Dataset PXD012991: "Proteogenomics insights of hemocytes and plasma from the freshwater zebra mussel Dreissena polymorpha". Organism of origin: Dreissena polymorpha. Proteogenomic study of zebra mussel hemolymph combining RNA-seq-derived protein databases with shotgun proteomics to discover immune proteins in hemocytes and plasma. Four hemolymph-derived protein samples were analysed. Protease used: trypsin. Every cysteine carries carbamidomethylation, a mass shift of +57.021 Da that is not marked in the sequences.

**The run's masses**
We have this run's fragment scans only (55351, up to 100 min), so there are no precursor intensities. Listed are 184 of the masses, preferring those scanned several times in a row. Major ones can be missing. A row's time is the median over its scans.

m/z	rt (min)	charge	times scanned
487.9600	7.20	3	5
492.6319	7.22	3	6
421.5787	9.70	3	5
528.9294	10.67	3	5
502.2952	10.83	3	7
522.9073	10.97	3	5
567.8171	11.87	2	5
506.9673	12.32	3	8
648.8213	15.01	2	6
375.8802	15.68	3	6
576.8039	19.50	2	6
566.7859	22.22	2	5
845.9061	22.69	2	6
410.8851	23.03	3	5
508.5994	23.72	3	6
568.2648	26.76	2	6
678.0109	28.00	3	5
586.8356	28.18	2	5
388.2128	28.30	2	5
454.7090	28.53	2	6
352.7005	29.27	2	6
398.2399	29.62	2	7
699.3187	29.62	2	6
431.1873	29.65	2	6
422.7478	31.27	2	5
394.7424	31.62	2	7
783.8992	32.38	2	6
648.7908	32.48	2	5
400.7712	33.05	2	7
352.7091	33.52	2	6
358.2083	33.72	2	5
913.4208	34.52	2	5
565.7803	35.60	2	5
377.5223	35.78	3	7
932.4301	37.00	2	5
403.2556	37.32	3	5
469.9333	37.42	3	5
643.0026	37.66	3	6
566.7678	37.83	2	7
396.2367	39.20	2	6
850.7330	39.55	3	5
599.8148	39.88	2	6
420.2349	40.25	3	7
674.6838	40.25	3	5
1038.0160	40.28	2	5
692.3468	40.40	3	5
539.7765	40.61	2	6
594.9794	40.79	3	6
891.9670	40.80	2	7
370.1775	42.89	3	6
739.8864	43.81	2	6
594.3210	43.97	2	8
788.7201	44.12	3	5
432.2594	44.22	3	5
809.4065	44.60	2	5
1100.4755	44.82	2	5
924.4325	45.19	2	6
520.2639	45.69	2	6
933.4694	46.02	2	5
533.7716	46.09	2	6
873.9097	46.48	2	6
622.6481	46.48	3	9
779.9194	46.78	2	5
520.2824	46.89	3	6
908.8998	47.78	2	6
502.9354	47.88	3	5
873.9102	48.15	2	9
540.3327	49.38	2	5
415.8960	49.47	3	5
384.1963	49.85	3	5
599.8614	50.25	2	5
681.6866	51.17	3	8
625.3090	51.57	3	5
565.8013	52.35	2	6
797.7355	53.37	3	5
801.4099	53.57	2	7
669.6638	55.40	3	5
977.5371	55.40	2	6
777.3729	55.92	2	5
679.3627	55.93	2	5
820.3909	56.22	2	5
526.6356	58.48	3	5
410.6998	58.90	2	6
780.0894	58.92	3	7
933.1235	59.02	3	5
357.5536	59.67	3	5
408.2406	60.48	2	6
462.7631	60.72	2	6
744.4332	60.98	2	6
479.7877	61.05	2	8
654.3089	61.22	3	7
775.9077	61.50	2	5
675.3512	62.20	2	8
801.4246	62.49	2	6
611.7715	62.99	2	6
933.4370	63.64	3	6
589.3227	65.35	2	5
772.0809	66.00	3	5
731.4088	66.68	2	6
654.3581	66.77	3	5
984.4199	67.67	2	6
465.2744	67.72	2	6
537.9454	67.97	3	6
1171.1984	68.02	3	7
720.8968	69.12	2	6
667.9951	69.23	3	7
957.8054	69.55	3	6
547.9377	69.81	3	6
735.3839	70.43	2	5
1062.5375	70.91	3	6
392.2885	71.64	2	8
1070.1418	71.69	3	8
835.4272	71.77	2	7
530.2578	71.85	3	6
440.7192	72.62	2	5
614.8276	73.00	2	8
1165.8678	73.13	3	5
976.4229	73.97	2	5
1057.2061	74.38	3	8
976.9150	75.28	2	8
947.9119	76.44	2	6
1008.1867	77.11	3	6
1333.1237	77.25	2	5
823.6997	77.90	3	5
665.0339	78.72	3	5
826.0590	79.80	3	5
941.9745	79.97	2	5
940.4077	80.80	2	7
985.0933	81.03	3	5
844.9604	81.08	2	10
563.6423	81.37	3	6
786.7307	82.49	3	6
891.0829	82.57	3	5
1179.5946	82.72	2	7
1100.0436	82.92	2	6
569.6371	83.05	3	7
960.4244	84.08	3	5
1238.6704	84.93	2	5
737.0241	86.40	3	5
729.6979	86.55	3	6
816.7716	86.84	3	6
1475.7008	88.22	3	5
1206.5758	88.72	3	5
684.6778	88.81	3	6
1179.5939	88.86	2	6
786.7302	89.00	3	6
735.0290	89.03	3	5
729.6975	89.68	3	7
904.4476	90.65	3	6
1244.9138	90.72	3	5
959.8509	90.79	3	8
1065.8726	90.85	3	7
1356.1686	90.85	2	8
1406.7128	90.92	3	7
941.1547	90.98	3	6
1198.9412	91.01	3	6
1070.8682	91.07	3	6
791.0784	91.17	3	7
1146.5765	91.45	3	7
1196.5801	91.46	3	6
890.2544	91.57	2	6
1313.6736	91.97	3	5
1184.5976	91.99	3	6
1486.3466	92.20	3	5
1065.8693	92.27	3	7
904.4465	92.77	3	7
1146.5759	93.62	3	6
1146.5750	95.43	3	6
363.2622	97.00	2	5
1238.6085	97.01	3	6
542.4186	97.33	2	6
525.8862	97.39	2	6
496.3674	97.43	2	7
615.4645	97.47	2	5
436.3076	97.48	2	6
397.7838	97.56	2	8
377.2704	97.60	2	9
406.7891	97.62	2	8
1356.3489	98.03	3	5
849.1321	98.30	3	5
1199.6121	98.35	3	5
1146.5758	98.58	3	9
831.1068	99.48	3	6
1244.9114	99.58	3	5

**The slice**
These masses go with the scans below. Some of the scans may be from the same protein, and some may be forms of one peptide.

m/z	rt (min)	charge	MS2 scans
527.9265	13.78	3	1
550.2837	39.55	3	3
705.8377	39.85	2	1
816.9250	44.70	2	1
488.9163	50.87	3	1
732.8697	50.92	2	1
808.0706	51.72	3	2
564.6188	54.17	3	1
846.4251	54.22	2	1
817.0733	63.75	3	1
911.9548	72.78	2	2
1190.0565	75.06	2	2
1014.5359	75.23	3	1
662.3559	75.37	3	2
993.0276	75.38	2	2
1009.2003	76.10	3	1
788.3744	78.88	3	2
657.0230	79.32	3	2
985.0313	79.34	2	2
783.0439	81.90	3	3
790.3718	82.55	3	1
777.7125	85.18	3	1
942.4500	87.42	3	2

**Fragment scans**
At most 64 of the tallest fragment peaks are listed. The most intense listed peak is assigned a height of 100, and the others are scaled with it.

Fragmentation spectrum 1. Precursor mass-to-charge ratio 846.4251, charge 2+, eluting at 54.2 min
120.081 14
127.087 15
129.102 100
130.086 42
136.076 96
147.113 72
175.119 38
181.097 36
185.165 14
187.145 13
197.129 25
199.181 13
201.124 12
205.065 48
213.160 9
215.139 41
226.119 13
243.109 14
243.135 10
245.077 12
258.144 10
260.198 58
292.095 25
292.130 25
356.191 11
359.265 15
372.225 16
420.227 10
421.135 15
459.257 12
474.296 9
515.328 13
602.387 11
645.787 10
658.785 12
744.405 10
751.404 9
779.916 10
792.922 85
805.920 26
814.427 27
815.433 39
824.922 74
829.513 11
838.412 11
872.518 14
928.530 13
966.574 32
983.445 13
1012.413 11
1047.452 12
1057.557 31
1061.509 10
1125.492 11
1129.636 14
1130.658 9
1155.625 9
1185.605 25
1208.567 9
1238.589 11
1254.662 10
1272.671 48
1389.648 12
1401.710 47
Peptide call: unidentified

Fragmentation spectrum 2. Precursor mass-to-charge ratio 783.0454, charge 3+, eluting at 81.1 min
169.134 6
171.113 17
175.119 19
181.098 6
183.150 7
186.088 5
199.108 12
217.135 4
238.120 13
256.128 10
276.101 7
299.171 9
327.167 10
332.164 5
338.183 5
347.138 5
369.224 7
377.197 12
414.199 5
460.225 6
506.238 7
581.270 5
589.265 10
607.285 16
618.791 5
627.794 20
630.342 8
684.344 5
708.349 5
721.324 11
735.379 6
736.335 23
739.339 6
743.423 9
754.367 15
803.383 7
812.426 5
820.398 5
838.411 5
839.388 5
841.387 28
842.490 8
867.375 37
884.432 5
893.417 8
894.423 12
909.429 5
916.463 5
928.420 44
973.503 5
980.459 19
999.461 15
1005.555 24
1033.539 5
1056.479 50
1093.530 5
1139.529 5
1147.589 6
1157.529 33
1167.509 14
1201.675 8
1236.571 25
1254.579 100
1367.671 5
Peptide call: LAM[Oxidation]QEFMILPTGASSFTEAMR (0.99)
Protein: Enolase (DPMN_159151, A0A9D4IQG2)
Assignments: 171.113: PT-CO internal; 175.119: y1; 181.098: PT-H2O internal; 199.108: PT internal; 238.120: PTG-H2O internal; 256.128: PTG internal; 276.101: M[Oxidation]Q internal; 327.167: PTGA internal; 332.164: b3; 347.138: AM[Oxidation]Q internal; 377.197: y3; 414.199: PTGAS internal; 460.225: b4; 506.238: y4; 589.265: b5; 607.285: y5; 618.791: y12-H2O²⁺; 627.794: y12²⁺; 736.335: b6; 841.387: y7; 867.375: b7; 916.463: b8-CH4SO; 928.420: y8; 980.459: b8; 999.461: y9; 1056.479: y10; 1157.529: y11; 1236.571: y12-H2O; 1254.579: y12; 1367.671: y13
Apparently also in the isolation window: EHGLQGILGQNPVYVIFNPPR/3 at m/z 783.42, with 369.224: y3; 735.379: b7; 743.423: y6; 842.490: y7; 1005.555: y8; 1033.539: b10; 1147.589: b11; 1201.675: y10

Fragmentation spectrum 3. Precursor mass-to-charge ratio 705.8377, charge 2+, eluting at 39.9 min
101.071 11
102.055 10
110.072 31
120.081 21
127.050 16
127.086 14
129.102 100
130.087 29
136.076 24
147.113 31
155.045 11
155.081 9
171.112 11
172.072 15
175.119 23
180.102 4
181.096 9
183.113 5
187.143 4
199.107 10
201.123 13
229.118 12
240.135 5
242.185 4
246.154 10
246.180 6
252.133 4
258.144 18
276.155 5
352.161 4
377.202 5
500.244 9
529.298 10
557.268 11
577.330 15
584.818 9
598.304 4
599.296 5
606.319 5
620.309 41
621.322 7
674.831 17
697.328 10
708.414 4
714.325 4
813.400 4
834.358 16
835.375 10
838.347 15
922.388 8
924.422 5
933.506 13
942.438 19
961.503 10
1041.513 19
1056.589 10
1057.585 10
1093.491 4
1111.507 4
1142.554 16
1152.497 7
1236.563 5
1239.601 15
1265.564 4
Peptide call: GNPTVEVDVTTEK, carrying a sodium ion in place of a proton (+21.982 Da) at an undetermined site (0.90)
Protein: Enolase (DPMN_159151, A0A9D4IQG2)
Assignments: 102.055: immonium E; 129.102: y1-H2O; 130.087: y1-NH3; 147.113: y1; 155.045: b2-NH3; 172.072: b2; 258.144: y2-H2O; 276.155: y2; 352.161: b4-H2O; 377.202: y3; 620.309: y11²⁺; 697.328: precursor-NH3²⁺; 714.325: y6; 813.400: y7; 834.358: b8; 924.422: y8-H2O; 942.438: y8; 1041.513: y9; 1142.554: y10; 1239.601: y11

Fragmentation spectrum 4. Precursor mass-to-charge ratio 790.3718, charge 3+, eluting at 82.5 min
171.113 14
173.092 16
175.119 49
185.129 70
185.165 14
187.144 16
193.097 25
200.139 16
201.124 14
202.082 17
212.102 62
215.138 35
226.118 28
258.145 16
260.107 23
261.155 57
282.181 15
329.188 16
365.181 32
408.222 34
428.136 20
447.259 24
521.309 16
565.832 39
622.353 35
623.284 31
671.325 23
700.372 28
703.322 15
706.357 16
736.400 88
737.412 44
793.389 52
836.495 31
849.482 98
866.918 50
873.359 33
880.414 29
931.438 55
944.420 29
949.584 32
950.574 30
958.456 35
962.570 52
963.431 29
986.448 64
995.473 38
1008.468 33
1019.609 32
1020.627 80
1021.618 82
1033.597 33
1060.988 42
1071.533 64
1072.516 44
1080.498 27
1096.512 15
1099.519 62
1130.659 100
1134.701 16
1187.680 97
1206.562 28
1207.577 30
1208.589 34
Peptide call: LAMQEFMILPTGASSFTEAM[Oxidation]R with a sodium ion in place of a proton (+21.982 Da) (unlocalised) (0.40)
Protein: Enolase (DPMN_159151, A0A9D4IQG2), if the peptide is right
Assignments: 175.119: y1; 185.129: b2; 623.284: y5; 706.357: y6-CH4SO; 793.389: y7-CH4SO; 873.359: b7; 880.414: y8-CH4SO; 931.438: y17-CH4SO²⁺; 944.420: y8; 958.456: a8; 963.431: y17²⁺; 986.448: b8; 1071.533: a9; 1099.519: b9

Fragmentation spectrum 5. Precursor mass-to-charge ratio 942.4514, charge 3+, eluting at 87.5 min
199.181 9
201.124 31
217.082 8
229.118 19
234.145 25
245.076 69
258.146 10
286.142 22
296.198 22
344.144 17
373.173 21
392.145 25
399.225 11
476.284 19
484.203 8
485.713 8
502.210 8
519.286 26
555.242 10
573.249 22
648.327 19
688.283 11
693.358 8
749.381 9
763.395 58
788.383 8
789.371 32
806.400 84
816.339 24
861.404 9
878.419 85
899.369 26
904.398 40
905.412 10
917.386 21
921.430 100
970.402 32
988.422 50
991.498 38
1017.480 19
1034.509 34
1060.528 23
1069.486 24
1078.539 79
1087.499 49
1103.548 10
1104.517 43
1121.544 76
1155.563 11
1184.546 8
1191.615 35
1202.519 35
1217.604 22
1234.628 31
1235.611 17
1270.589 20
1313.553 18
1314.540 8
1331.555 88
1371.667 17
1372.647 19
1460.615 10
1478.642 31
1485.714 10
Peptide call: SGLDEADQTAVDEFLLSLDGTENK[Carbamyl]SK (0.90)
Protein: Enolase (DPMN_159151, A0A9D4IQG2)
Assignments: 201.124: LS internal; 217.082: DE-CO internal; 229.118: LD internal; 234.145: y2; 245.076: DE internal; 258.146: b3; 286.142: GLD internal; 344.144: VDE internal; 373.173: b4; 392.145: DEF internal; 484.203: b5-H2O; 502.210: b5; 519.286: y4; 555.242: b6-H2O; 573.249: b6; 648.327: y5; 688.283: b7; 749.381: y6; 788.383: y7-H2O; 789.371: y7-NH3; 806.400: y7; 816.339: b8; 861.404: y15-NH3²⁺; 899.369: b9-H2O; 904.398: y8-NH3; 917.386: b9; 921.430: y8; 970.402: b10-H2O; 988.422: b10; 1017.480: y9-NH3; 1034.509: y9; 1060.528: y19-H2O²⁺; 1069.486: b11-H2O; 1087.499: b11; 1103.548: y10-H2O; 1104.517: y10-NH3; 1121.544: y10; 1202.519: b12; 1217.604: y11-NH3; 1234.628: y11; 1313.553: b13-H2O; 1314.540: b13-NH3; 1331.555: b13; 1460.615: b14-H2O; 1478.642: b14

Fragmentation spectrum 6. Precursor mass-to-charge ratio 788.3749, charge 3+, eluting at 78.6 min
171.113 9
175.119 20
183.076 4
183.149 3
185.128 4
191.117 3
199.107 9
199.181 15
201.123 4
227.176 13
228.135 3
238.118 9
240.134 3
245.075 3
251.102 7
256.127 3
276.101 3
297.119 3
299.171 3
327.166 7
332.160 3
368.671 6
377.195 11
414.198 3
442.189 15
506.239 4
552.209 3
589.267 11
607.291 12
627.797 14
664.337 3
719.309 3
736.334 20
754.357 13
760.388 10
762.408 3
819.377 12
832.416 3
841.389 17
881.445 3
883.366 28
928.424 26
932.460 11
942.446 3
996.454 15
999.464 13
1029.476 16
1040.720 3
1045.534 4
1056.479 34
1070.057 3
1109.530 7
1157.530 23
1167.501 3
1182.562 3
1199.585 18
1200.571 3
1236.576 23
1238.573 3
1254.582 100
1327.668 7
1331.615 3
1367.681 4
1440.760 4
Relative to scan 2, the neutral mass is about 15.99 Da heavier. Shared peaks include that scan's y7, y8, y9, y10, y11, y12, y12²⁺ and y13. Moved by the same mass: scan 2's b7 to 883.366, b8 to 996.454.
Peptide call: LAM[Oxidation]QEFM[Oxidation]ILPTGASSFTEAMR (0.99)
Protein: Enolase (DPMN_159151, A0A9D4IQG2)
Assignments: 171.113: PT-CO internal; 175.119: y1; 185.128: b2; 199.107: PT internal; 199.181: IL-CO internal; 227.176: IL internal; 238.118: PTG-H2O internal; 256.127: PTG internal; 276.101: M[Oxidation]Q internal; 327.166: PTGA internal; 332.160: b3; 377.195: y3; 414.198: PTGAS internal; 506.239: y4; 589.267: b5; 607.291: y5; 627.797: y12²⁺; 719.309: b6-NH3; 736.334: b6; 754.357: y6; 819.377: b7-CH4SO; 841.389: y7; 883.366: b7; 928.424: y8; 932.460: b8-CH4SO; 996.454: b8; 999.464: y9; 1045.534: b9-CH4SO; 1056.479: y10; 1109.530: b9; 1157.530: y11; 1236.576: y12-H2O; 1254.582: y12; 1367.681: y13

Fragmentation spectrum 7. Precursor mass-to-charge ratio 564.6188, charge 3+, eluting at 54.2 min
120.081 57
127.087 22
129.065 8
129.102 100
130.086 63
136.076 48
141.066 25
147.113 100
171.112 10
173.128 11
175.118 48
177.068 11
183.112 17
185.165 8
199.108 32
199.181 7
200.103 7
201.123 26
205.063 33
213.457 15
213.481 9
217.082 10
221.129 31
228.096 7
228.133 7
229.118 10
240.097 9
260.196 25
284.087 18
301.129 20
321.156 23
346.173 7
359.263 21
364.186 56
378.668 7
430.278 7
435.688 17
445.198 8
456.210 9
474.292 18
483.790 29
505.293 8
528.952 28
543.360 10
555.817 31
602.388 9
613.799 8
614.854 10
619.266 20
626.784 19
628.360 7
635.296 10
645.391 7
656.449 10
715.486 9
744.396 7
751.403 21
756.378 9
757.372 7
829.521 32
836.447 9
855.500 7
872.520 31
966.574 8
Peptide call: unassigned

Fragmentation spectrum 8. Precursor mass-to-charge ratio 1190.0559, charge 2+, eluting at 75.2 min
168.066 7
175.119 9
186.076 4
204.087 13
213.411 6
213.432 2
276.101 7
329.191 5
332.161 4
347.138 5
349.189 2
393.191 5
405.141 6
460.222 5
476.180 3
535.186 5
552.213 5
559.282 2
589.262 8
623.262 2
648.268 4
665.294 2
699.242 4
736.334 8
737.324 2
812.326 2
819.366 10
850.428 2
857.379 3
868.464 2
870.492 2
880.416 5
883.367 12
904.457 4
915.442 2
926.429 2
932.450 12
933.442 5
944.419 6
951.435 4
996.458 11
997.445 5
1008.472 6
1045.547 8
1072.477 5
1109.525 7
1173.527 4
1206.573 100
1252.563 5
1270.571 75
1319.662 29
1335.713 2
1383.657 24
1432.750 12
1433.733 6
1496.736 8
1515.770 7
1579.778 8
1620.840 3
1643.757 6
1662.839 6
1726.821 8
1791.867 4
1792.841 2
Peptide call: LAMQEFM[Dioxidation]ILPTGASSFTEAM[Oxidation]R (0.25); alternatively LAM[Dioxidation]QEFMILPTGASSFTEAM[Oxidation]R (0.10)
Positional isomers that this scan does not fully resolve.
Protein: Enolase (DPMN_159151, A0A9D4IQG2), if the peptide is right
Assignments under the best match: 175.119: y1; 329.191: y3-CH4SO; 393.191: y3; 559.282: y5-CH4SO; 857.379: y7; 880.416: y8-CH4SO; 883.367: b7; 944.419: y8; 996.458: b8; 997.445: y9-H2O; 1008.472: y10-CH4SO; 1072.477: y10; 1109.525: b9; 1173.527: y11; 1206.573: b10; 1252.563: y12-H2O; 1270.571: y12; 1319.662: y13-CH4SO; 1383.657: y13; 1432.750: y14-CH4SO; 1496.736: y14

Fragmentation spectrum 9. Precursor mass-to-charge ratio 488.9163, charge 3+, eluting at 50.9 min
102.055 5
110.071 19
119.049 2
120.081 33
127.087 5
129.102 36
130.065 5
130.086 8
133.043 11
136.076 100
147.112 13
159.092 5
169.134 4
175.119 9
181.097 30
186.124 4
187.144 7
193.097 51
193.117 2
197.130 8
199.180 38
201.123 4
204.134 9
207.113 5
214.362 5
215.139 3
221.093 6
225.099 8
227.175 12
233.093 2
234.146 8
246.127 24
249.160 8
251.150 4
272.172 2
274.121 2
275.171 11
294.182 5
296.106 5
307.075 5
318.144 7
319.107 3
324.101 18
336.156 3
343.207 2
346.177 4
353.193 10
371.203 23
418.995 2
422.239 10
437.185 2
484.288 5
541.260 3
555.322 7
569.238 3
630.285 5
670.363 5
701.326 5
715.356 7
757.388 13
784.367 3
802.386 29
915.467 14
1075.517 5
Peptide call: LLYCISCAIHSK (0.99)
Protein: 40S ribosomal protein S26 (DPMN_188718, A0A9D4IAB1)
Assignments: 110.071: immonium H; 129.102: y1-H2O; 130.086: y1-NH3; 133.043: immonium C(cam); 136.076: immonium Y; 147.112: y1; 199.180: a2; 201.123: IS internal; 225.099: HS internal; 227.175: b2; 234.146: y2; 246.127: CI-CO internal; 251.150: IH internal; 274.121: CI internal; 296.106: YC-CO internal; 319.107: SCA internal; 324.101: YC internal; 353.193: y3-H2O; 371.203: y3; 437.185: LYC internal; 484.288: y4; 555.322: y5; 715.356: y6; 784.367: y7-H2O; 802.386: y7; 915.467: y8; 1075.517: y9

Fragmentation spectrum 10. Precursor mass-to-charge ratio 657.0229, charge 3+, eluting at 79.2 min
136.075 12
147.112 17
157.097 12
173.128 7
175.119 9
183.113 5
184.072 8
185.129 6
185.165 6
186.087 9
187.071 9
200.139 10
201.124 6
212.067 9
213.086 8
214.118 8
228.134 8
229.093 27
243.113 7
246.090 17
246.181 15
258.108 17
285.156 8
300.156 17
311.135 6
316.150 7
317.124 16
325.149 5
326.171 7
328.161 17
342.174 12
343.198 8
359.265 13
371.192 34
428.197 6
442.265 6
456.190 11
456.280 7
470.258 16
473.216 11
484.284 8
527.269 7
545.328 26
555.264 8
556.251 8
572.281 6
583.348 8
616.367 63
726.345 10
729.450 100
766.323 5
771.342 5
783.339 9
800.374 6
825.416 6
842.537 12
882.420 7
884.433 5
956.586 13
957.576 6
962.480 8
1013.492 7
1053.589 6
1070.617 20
Peptide call: GVMNAVNNVNNIIAGELVK (0.99)
Protein: Enolase (DPMN_159151, A0A9D4IQG2)
Assignments: 147.112: y1; 157.097: b2; 185.129: IA internal; 186.087: NA internal; 187.071: GE internal; 200.139: NI-CO internal; 214.118: VN internal; 228.134: NI internal; 229.093: NN internal; 246.090: MN internal; 246.181: y2; 258.108: AGE internal; 285.156: NAV internal; 300.156: GEL internal; 328.161: VNN internal; 342.174: NNI internal; 359.265: y3; 371.192: IAGE internal; 456.190: b5-NH3; 473.216: b5; 545.328: y5; 555.264: b6-NH3; 572.281: b6; 616.367: y6; 729.450: y7; 783.339: b8-NH3; 800.374: b8; 842.537: y8; 882.420: b9-NH3; 956.586: y9; 1013.492: b10; 1053.589: y10-NH3; 1070.617: y10

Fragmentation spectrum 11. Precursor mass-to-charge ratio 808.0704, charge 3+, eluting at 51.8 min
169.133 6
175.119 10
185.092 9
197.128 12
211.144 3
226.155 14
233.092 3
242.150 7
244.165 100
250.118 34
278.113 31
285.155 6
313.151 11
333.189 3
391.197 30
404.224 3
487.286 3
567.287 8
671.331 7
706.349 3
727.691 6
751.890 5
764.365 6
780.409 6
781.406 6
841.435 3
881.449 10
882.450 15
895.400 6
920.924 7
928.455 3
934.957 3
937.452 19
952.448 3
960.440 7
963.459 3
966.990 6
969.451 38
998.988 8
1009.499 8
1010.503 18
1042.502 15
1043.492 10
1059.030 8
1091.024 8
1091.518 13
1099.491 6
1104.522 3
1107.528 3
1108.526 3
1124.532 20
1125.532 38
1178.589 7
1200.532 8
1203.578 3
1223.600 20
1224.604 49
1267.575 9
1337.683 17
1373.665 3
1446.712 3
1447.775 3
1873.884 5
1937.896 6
Peptide call: AAVPSGASTGIYEALEM[Oxidation]RDKDPK (0.90)
Protein: Enolase (DPMN_159151, A0A9D4IQG2)
Assignments: 226.155: y2-H2O; 242.150: b3; 244.165: y2; 313.151: PSGA internal; 487.286: y4; 727.691: y20³⁺; 934.957: y16²⁺; 966.990: y18-CH4SO²⁺; 998.988: y18²⁺; 1010.503: y19-CH4SO²⁺; 1042.502: y19²⁺; 1059.030: y20-CH4SO²⁺; 1091.024: y20²⁺; 1091.518: y20²⁺+i; 1446.712: y12-CH4SO

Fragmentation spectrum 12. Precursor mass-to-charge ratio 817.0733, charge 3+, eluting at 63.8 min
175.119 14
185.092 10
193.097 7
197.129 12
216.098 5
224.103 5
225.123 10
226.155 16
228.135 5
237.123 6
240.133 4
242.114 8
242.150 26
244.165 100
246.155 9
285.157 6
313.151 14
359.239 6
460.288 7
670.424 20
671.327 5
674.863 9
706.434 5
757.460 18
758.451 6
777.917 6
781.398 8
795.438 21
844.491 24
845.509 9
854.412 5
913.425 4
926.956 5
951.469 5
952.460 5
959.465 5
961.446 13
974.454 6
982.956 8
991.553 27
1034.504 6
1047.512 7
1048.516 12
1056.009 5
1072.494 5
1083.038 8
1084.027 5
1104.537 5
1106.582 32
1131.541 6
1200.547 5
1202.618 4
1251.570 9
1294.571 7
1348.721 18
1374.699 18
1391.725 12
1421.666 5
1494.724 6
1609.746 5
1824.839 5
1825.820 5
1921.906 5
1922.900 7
Peptide call: unknown

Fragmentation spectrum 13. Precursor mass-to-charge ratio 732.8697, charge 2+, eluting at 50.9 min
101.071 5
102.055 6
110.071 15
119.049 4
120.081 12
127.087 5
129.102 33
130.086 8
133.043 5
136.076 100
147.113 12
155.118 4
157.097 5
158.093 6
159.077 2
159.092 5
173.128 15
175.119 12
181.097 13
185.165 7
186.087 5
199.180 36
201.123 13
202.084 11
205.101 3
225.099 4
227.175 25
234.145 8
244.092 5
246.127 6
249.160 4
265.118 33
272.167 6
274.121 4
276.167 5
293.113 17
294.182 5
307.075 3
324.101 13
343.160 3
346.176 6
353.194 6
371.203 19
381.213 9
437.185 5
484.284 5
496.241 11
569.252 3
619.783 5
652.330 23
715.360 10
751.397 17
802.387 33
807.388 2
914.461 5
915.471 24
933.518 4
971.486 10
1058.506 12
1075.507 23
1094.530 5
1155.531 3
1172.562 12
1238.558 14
Same neutral mass as scan 9, at another charge and at about the same time. Shared peaks include scan 9's y1, y2, y3, y4, y6, y7, y8 and y9.
Peptide call: LLYCISCAIHSK (0.99)
Protein: 40S ribosomal protein S26 (DPMN_188718, A0A9D4IAB1)
Assignments: 110.071: immonium H; 129.102: y1-H2O; 130.086: y1-NH3; 133.043: immonium C(cam); 136.076: immonium Y; 147.113: y1; 173.128: IS-CO internal; 199.180: a2; 201.123: IS internal; 225.099: HS internal; 227.175: b2; 234.145: y2; 246.127: CI-CO internal; 274.121: CI internal; 324.101: YC internal; 353.194: y3-H2O; 371.203: y3; 437.185: LYC internal; 484.284: y4; 619.783: y10²⁺; 715.360: y6; 802.387: y7; 915.471: y8; 1075.507: y9; 1094.530: b9; 1238.558: y10
Apparently also in the isolation window: YENSGYVGVDSFK/2 at m/z 732.83, with 293.113: b2; 294.182: y2; 381.213: y3; 496.241: y4; 652.330: y6; 751.397: y7; 914.461: y8; 971.486: y9; 1172.562: y11

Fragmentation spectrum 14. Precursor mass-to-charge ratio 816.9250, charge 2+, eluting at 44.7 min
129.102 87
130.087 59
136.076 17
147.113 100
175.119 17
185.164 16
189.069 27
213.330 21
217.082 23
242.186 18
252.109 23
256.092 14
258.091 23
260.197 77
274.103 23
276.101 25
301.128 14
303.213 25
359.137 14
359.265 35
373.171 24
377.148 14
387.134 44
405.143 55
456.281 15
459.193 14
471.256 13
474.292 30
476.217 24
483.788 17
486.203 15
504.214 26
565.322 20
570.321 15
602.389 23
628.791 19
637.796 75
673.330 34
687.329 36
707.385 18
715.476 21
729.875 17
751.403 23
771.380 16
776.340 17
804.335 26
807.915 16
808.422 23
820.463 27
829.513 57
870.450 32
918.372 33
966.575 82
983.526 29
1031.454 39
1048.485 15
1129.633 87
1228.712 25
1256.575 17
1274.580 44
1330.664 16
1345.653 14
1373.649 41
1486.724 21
Peptide call: MGSEVYHNLKDVIK (0.99)
Protein: Enolase (DPMN_159151, A0A9D4IQG2)
Assignments: 129.102: y1-H2O; 130.087: y1-NH3; 136.076: immonium Y; 147.113: y1; 189.069: b2; 217.082: SE internal; 242.186: y2-H2O; 252.109: HN internal; 256.092: GSE-H2O internal; 258.091: b3-H2O; 260.197: y2; 274.103: GSE internal; 276.101: b3; 301.128: YH internal; 359.265: y3; 373.171: GSEV internal; 377.148: a4; 387.134: b4-H2O; 405.143: b4; 456.281: y4-H2O; 471.256: NLKD internal; 474.292: y4; 476.217: a5; 483.788: y8²⁺; 486.203: b5-H2O; 504.214: b5; 565.322: y9²⁺; 602.389: y5; 628.791: b11-H2O²⁺; 637.796: b11²⁺; 687.329: b12²⁺; 715.476: y6; 751.403: y13²⁺; 776.340: a7; 804.335: b7; 807.915: precursor-H2O²⁺; 808.422: precursor-H2O²⁺+i; 829.513: y7; 918.372: b8; 966.575: y8; 1031.454: b9; 1129.633: y9; 1228.712: y10; 1256.575: b11-H2O; 1274.580: b11; 1345.653: a12; 1373.649: b12; 1486.724: b13

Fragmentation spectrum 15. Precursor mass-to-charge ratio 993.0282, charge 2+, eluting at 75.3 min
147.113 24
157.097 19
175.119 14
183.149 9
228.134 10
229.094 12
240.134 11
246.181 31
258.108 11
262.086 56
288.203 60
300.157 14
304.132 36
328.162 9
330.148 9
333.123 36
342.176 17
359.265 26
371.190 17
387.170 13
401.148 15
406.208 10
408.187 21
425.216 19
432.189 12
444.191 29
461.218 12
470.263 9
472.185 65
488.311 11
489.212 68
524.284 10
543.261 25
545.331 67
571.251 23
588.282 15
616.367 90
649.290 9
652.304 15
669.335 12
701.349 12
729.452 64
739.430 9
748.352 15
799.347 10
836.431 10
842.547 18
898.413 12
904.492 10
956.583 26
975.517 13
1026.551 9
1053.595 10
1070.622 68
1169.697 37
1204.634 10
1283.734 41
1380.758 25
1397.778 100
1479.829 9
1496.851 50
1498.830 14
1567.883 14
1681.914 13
Relative to scan 10, the neutral mass is about 15.99 Da heavier. The peaks in common include scan 10's y2, y3, y5, y6, y7, y8, y9 and y10. Moved by the same mass: that scan's b5 to 489.212, b6 to 588.282.
Peptide call: GVM[Oxidation]NAVNNVNNIIAGELVK (0.99)
Protein: Enolase (DPMN_159151, A0A9D4IQG2)
Assignments: 147.113: y1; 157.097: b2; 228.134: NI internal; 229.094: NN internal; 240.134: b3-CH4SO; 246.181: y2; 258.108: AGE internal; 262.086: M[Oxidation]N internal; 300.157: GEL internal; 304.132: b3; 328.162: VNN internal; 333.123: M[Oxidation]NA internal; 342.176: NNI internal; 359.265: y3; 371.190: IAGE internal; 401.148: b4-NH3; 425.216: b5-CH4SO; 432.189: VM[Oxidation]NA internal; 461.218: a5; 472.185: b5-NH3; 488.311: y4; 489.212: b5; 524.284: b6-CH4SO; 545.331: y5; 571.251: b6-NH3; 588.282: b6; 616.367: y6; 729.452: y7; 799.347: b8-NH3; 842.547: y8; 898.413: b9-NH3; 956.583: y9; 1053.595: y10-NH3; 1070.622: y10; 1169.697: y11; 1283.734: y12; 1380.758: y13-NH3; 1397.778: y13; 1479.829: y14-NH3; 1496.851: y14; 1567.883: y15; 1681.914: y16

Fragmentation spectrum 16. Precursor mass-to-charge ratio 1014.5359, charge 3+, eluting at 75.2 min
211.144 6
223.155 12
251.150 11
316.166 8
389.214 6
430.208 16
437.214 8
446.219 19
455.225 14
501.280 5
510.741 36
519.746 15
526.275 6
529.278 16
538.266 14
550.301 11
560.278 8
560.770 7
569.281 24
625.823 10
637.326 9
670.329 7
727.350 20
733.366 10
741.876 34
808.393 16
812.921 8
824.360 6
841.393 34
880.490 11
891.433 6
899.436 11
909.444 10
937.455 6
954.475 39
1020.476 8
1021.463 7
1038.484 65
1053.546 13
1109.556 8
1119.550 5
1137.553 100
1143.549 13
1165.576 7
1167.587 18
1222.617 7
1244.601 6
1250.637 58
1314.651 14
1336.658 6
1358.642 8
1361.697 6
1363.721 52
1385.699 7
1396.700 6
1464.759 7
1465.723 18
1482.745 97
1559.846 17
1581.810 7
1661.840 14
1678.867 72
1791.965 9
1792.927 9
Peptide call: unknown

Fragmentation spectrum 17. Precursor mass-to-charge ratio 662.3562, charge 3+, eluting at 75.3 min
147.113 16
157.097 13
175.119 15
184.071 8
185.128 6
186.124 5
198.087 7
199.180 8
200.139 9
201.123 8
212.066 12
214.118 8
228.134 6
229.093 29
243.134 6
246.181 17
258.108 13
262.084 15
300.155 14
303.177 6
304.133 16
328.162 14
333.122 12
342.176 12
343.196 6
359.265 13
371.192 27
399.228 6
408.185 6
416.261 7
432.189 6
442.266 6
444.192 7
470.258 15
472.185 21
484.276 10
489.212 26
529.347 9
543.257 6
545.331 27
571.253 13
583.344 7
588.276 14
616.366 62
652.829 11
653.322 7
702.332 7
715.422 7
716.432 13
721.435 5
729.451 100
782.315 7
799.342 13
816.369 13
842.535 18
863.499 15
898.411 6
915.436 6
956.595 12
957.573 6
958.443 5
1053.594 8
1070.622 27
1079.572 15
Same neutral mass as scan 15, in a different charge state and at about the same time. Recurring here: that scan's y1, y2, y3, y5, y6, y7, y8 and y10.
Peptide call: GVM[Oxidation]NAVNNVNNIIAGELVK (0.99)
Protein: Enolase (DPMN_159151, A0A9D4IQG2)
Assignments: 147.113: y1; 157.097: b2; 185.128: IA internal; 186.124: VN-CO internal; 200.139: NI-CO internal; 214.118: VN internal; 228.134: NI internal; 229.093: NN internal; 243.134: EL internal; 246.181: y2; 258.108: AGE internal; 262.084: M[Oxidation]N internal; 300.155: GEL internal; 304.133: b3; 328.162: VNN internal; 333.122: M[Oxidation]NA internal; 342.176: NNI internal; 359.265: y3; 371.192: IAGE internal; 432.189: VM[Oxidation]NA internal; 472.185: b5-NH3; 489.212: b5; 545.331: y5; 571.253: b6-NH3; 588.276: b6; 616.366: y6; 702.332: b7; 729.451: y7; 799.342: b8-NH3; 816.369: b8; 842.535: y8; 898.411: b9-NH3; 915.436: b9; 1053.594: y10-NH3; 1070.622: y10

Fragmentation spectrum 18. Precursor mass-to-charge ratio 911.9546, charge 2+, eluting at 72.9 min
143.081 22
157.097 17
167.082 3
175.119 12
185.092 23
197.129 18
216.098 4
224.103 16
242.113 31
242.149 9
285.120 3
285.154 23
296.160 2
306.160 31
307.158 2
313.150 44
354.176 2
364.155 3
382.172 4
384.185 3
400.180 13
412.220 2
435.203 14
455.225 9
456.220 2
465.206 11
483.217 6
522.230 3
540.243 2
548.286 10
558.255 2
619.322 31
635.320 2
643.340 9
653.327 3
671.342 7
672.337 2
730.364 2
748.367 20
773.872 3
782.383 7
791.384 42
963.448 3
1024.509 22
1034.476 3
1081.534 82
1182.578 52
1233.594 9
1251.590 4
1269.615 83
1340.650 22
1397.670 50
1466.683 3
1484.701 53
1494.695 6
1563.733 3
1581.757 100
Peptide call: AAVPSGASTGIYEALEMR (0.99)
Protein: Enolase (DPMN_159151, A0A9D4IQG2)
Assignments: 143.081: b2; 157.097: PS-CO internal; 167.082: PS-H2O internal; 175.119: y1; 185.092: PS internal; 197.129: VP internal; 216.098: SGA internal; 224.103: PSG-H2O internal; 242.113: PSG internal; 242.149: b3; 306.160: y2; 313.150: PSGA internal; 400.180: PSGAS internal; 435.203: y3; 548.286: y4; 619.322: y5; 748.367: y6; 782.383: y15-H2O²⁺; 791.384: y15²⁺; 1024.509: y8; 1081.534: y9; 1182.578: y10; 1251.590: y11-H2O; 1269.615: y11; 1340.650: y12; 1397.670: y13; 1466.683: y14-H2O; 1484.701: y14; 1563.733: y15-H2O; 1581.757: y15

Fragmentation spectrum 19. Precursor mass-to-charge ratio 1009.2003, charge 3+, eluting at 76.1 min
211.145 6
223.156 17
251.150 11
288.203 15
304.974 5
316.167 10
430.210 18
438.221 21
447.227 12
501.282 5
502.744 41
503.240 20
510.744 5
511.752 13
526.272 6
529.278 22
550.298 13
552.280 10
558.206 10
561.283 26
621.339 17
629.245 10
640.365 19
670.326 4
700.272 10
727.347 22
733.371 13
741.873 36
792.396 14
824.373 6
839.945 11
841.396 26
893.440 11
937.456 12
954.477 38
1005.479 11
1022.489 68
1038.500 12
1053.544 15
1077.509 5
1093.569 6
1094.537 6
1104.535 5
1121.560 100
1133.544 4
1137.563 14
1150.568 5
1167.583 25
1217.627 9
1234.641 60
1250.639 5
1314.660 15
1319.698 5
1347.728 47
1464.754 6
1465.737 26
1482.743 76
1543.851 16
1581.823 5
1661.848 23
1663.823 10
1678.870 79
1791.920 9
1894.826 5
Peptide call: HIADLAGNTEVILPVPAFNVINGGSHAGNK (0.99)
Protein: Enolase (DPMN_159151, A0A9D4IQG2)
Assignments: 211.145: LP internal; 223.156: a2; 251.150: b2; 316.167: PAF internal; 430.210: PAFN internal; 438.221: b9-H2O²⁺; 447.227: b9²⁺; 502.744: b10-H2O²⁺; 503.240: b10-NH3²⁺; 511.752: b10²⁺; 526.272: y5; 529.278: PAFNV internal; 550.298: b5; 552.280: b11-H2O²⁺; 561.283: b11²⁺; 621.339: b6; 670.326: y7; 727.347: y8; 733.371: y15-NH3²⁺; 741.873: y15²⁺; 792.396: b8; 824.373: y9-NH3; 839.945: y17²⁺; 841.396: y9; 893.440: b9; 937.456: y10-NH3; 954.477: y10; 1022.489: b10; 1053.544: y11; 1093.569: a11; 1104.535: b11-NH3; 1121.560: b11; 1150.568: y12-NH3; 1167.583: y12; 1217.627: b12-NH3; 1234.641: b12; 1314.660: y13; 1347.728: b13; 1464.754: y15-H2O; 1465.737: y15-NH3; 1482.743: y15; 1543.851: b15; 1581.823: y16; 1661.848: y17-NH3; 1678.870: y17

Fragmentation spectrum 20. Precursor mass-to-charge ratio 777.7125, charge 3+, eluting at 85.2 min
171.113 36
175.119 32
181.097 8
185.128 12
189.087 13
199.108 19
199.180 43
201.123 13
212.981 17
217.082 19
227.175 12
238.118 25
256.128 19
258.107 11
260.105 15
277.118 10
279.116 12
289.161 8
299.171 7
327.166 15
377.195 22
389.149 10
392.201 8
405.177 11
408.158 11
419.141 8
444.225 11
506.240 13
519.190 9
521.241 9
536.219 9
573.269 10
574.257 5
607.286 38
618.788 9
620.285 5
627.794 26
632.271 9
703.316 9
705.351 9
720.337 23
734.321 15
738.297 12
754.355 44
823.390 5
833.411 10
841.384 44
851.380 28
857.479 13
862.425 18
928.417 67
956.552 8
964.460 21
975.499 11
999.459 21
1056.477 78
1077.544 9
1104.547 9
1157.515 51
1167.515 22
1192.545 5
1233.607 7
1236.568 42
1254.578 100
Relative to scan 2, this peptide measures about 16.00 Da lighter. Recurring here: scan 2's y5, y7, y8, y9, y10, y11, y12 and y12²⁺. Shifted by that mass: that scan's b4 to 444.225, b5 to 573.269, b6 to 720.337, b7 to 851.380, b8 to 964.460.
Peptide call: LAMQEFMILPTGASSFTEAMR (0.99)
Protein: Enolase (DPMN_159151, A0A9D4IQG2)
Assignments: 171.113: PT-CO internal; 175.119: y1; 181.097: PT-H2O internal; 185.128: b2; 199.108: PT internal; 199.180: IL-CO internal; 227.175: IL internal; 238.118: PTG-H2O internal; 256.128: PTG internal; 258.107: QE internal; 260.105: MQ internal; 277.118: EF internal; 279.116: FM internal; 327.166: PTGA internal; 377.195: y3; 389.149: MQE internal; 392.201: FMI internal; 405.177: QEF internal; 408.158: EFM internal; 444.225: b4; 506.240: y4; 521.241: EFMI internal; 536.219: MQEF internal; 573.269: b5; 607.286: y5; 618.788: y12-H2O²⁺; 627.794: y12²⁺; 703.316: b6-NH3; 720.337: b6; 754.355: y6; 841.384: y7; 851.380: b7; 928.417: y8; 964.460: b8; 999.459: y9; 1056.477: y10; 1077.544: b9; 1157.515: y11; 1236.568: y12-H2O; 1254.578: y12

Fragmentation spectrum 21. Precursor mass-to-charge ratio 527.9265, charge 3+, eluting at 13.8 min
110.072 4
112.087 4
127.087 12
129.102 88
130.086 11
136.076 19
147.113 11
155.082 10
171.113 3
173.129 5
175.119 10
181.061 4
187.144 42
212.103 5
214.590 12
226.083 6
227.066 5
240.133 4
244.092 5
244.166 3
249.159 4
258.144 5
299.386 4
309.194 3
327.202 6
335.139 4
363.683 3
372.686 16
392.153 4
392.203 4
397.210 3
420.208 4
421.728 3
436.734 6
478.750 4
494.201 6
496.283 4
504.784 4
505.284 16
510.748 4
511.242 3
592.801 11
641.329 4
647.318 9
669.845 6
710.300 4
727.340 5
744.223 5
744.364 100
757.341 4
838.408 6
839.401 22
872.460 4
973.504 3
Peptide call: QDGPGGPTKPGTQGER (0.99)
Protein: 40S ribosomal protein S26 (DPMN_188718, A0A9D4IAB1)
Assignments: 112.087: immonium R-NH3; 175.119: y1; 212.103: GPG internal; 226.083: b2-H2O; 227.066: b2-NH3; 244.092: b2; 309.194: PTK-H2O internal; 327.202: PTK internal; 363.683: y7-H2O²⁺; 372.686: y7²⁺; 436.734: y8²⁺; 478.750: y9-NH3²⁺; 494.201: b6-H2O; 592.801: y12²⁺; 641.329: y13²⁺; 647.318: y6; 669.845: y14²⁺; 710.300: b8; 727.340: y7-NH3; 744.364: y7; 838.408: b9; 872.460: y8; 973.504: y9

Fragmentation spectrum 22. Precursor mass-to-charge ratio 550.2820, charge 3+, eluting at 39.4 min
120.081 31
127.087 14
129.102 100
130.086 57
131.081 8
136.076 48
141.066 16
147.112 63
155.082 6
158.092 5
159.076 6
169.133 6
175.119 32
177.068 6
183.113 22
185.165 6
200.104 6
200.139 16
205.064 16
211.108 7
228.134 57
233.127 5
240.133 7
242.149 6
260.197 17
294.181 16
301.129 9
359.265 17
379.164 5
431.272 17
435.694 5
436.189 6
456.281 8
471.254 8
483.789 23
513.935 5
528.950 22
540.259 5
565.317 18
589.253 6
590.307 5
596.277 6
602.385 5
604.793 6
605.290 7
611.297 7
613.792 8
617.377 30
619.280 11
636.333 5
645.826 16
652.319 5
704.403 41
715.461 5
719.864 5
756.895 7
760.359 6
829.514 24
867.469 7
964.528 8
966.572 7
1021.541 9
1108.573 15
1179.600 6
Against scan 14, this peptide measures about 15.99 Da heavier. Shared peaks include scan 14's y1, y2, y3, y5, y7, y8, y8²⁺ and y9²⁺. Shifted by that mass: that scan's b2 to 205.064.
Peptide call: M[Oxidation]GSEVYHNLKDVIK (0.99)
Protein: Enolase (DPMN_159151, A0A9D4IQG2)
Assignments: 129.102: y1-H2O; 130.086: y1-NH3; 136.076: immonium Y; 141.066: b2-CH4SO; 147.112: y1; 177.068: a2; 205.064: b2; 260.197: y2; 359.265: y3; 456.281: y4-H2O; 471.254: NLKD internal; 483.789: y8²⁺; 528.950: precursor-CH4SO³⁺; 565.317: y9²⁺; 602.385: y5; 829.514: y7; 966.572: y8

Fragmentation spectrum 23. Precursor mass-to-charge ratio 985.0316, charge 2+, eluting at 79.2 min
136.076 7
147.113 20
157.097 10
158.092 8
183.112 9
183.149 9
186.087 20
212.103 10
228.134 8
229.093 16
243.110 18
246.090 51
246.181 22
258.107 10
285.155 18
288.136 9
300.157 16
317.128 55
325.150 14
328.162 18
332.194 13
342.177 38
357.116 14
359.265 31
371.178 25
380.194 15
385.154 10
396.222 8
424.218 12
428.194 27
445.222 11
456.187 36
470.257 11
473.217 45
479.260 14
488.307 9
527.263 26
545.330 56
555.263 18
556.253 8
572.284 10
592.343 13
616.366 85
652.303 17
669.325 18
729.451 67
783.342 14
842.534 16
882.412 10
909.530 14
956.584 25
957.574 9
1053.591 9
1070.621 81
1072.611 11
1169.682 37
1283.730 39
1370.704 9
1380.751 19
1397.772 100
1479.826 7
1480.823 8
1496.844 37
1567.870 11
The same neutral mass as scan 10, in a different charge state and at about the same time. The peaks in common include that scan's y2, y3, y5, y6, y7, y8, y9 and y10.
Peptide call: GVMNAVNNVNNIIAGELVK (0.99)
Protein: Enolase (DPMN_159151, A0A9D4IQG2)
Assignments: 147.113: y1; 157.097: b2; 158.092: NA-CO internal; 186.087: NA internal; 228.134: NI internal; 229.093: NN internal; 246.090: MN internal; 246.181: y2; 258.107: AGE internal; 285.155: NAV internal; 288.136: b3; 300.157: GEL internal; 317.128: MNA internal; 328.162: VNN internal; 342.177: NNI internal; 359.265: y3; 385.154: b4-NH3; 445.222: a5; 456.187: b5-NH3; 473.217: b5; 488.307: y4; 545.330: y5; 555.263: b6-NH3; 572.284: b6; 616.366: y6; 729.451: y7; 783.342: b8-NH3; 842.534: y8; 882.412: b9-NH3; 956.584: y9; 1053.591: y10-NH3; 1070.621: y10; 1169.682: y11; 1283.730: y12; 1380.751: y13-NH3; 1397.772: y13; 1479.826: y14-NH3; 1480.823: y14-NH3+i; 1496.844: y14; 1567.870: y15
Apparently also in the isolation window: VNGKEFTFTNCDGNPNSYFAVLFNAK/3 at m/z 985.46, with 332.194: y3; 479.260: y4; 592.343: y5; 1370.704: y12

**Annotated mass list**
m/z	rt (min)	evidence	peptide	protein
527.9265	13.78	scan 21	QDGPGGPTKPGTQGER	40S ribosomal protein S26 (A0A9D4IAB1)
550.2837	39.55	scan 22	M[Oxidation]GSEVYHNLKDVIK	Enolase (A0A9D4IQG2)
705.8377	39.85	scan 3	GNPTVEVDVTTEK plus a sodium ion in place of a proton (+21.982 Da), site not determined	Enolase (A0A9D4IQG2)
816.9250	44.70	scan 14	MGSEVYHNLKDVIK	Enolase (A0A9D4IQG2)
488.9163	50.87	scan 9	LLYCISCAIHSK	40S ribosomal protein S26 (A0A9D4IAB1)
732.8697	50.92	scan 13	LLYCISCAIHSK	40S ribosomal protein S26 (A0A9D4IAB1)
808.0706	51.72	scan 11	AAVPSGASTGIYEALEM[Oxidation]RDKDPK	Enolase (A0A9D4IQG2)
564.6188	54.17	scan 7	unassigned	-
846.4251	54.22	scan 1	unassigned	-
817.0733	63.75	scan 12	unassigned	-
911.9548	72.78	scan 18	AAVPSGASTGIYEALEMR	Enolase (A0A9D4IQG2)
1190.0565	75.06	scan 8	LAMQEFM[Dioxidation]ILPTGASSFTEAM[Oxidation]R (only a guess)	Enolase (A0A9D4IQG2), if the peptide is right
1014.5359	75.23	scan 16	unassigned	-
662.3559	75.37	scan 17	GVM[Oxidation]NAVNNVNNIIAGELVK	Enolase (A0A9D4IQG2)
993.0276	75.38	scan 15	GVM[Oxidation]NAVNNVNNIIAGELVK	Enolase (A0A9D4IQG2)
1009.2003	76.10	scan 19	HIADLAGNTEVILPVPAFNVINGGSHAGNK	Enolase (A0A9D4IQG2)
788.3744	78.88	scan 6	LAM[Oxidation]QEFM[Oxidation]ILPTGASSFTEAMR	Enolase (A0A9D4IQG2)
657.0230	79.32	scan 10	GVMNAVNNVNNIIAGELVK	Enolase (A0A9D4IQG2)
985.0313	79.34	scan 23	GVMNAVNNVNNIIAGELVK	Enolase (A0A9D4IQG2)
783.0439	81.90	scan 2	LAM[Oxidation]QEFMILPTGASSFTEAMR	Enolase (A0A9D4IQG2)
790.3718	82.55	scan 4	LAMQEFMILPTGASSFTEAM[Oxidation]R + a sodium ion in place of a proton (+21.982 Da) (site open) (only a guess)	Enolase (A0A9D4IQG2), if the peptide is right
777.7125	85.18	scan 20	LAMQEFMILPTGASSFTEAMR	Enolase (A0A9D4IQG2)
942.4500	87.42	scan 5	SGLDEADQTAVDEFLLSLDGTENK[Carbamyl]SK	Enolase (A0A9D4IQG2)

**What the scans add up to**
- Scans 2, 3, 5, 6, 10, 11, 14, 15, 17, 18, 19, 20, 22 and 23: 8 peptides of Enolase (DPMN_159151, A0A9D4IQG2). These scans cover residues 16-28, 33-55, 61-105 and 133-197 of its 436 residues. Scans 4 and 8 may belong here too.
- Scans 9, 13 and 21: 2 peptides of 40S ribosomal protein S26 (DPMN_188718, A0A9D4IAB1). These scans cover residues 71-82 and 106-121 of its 126 residues.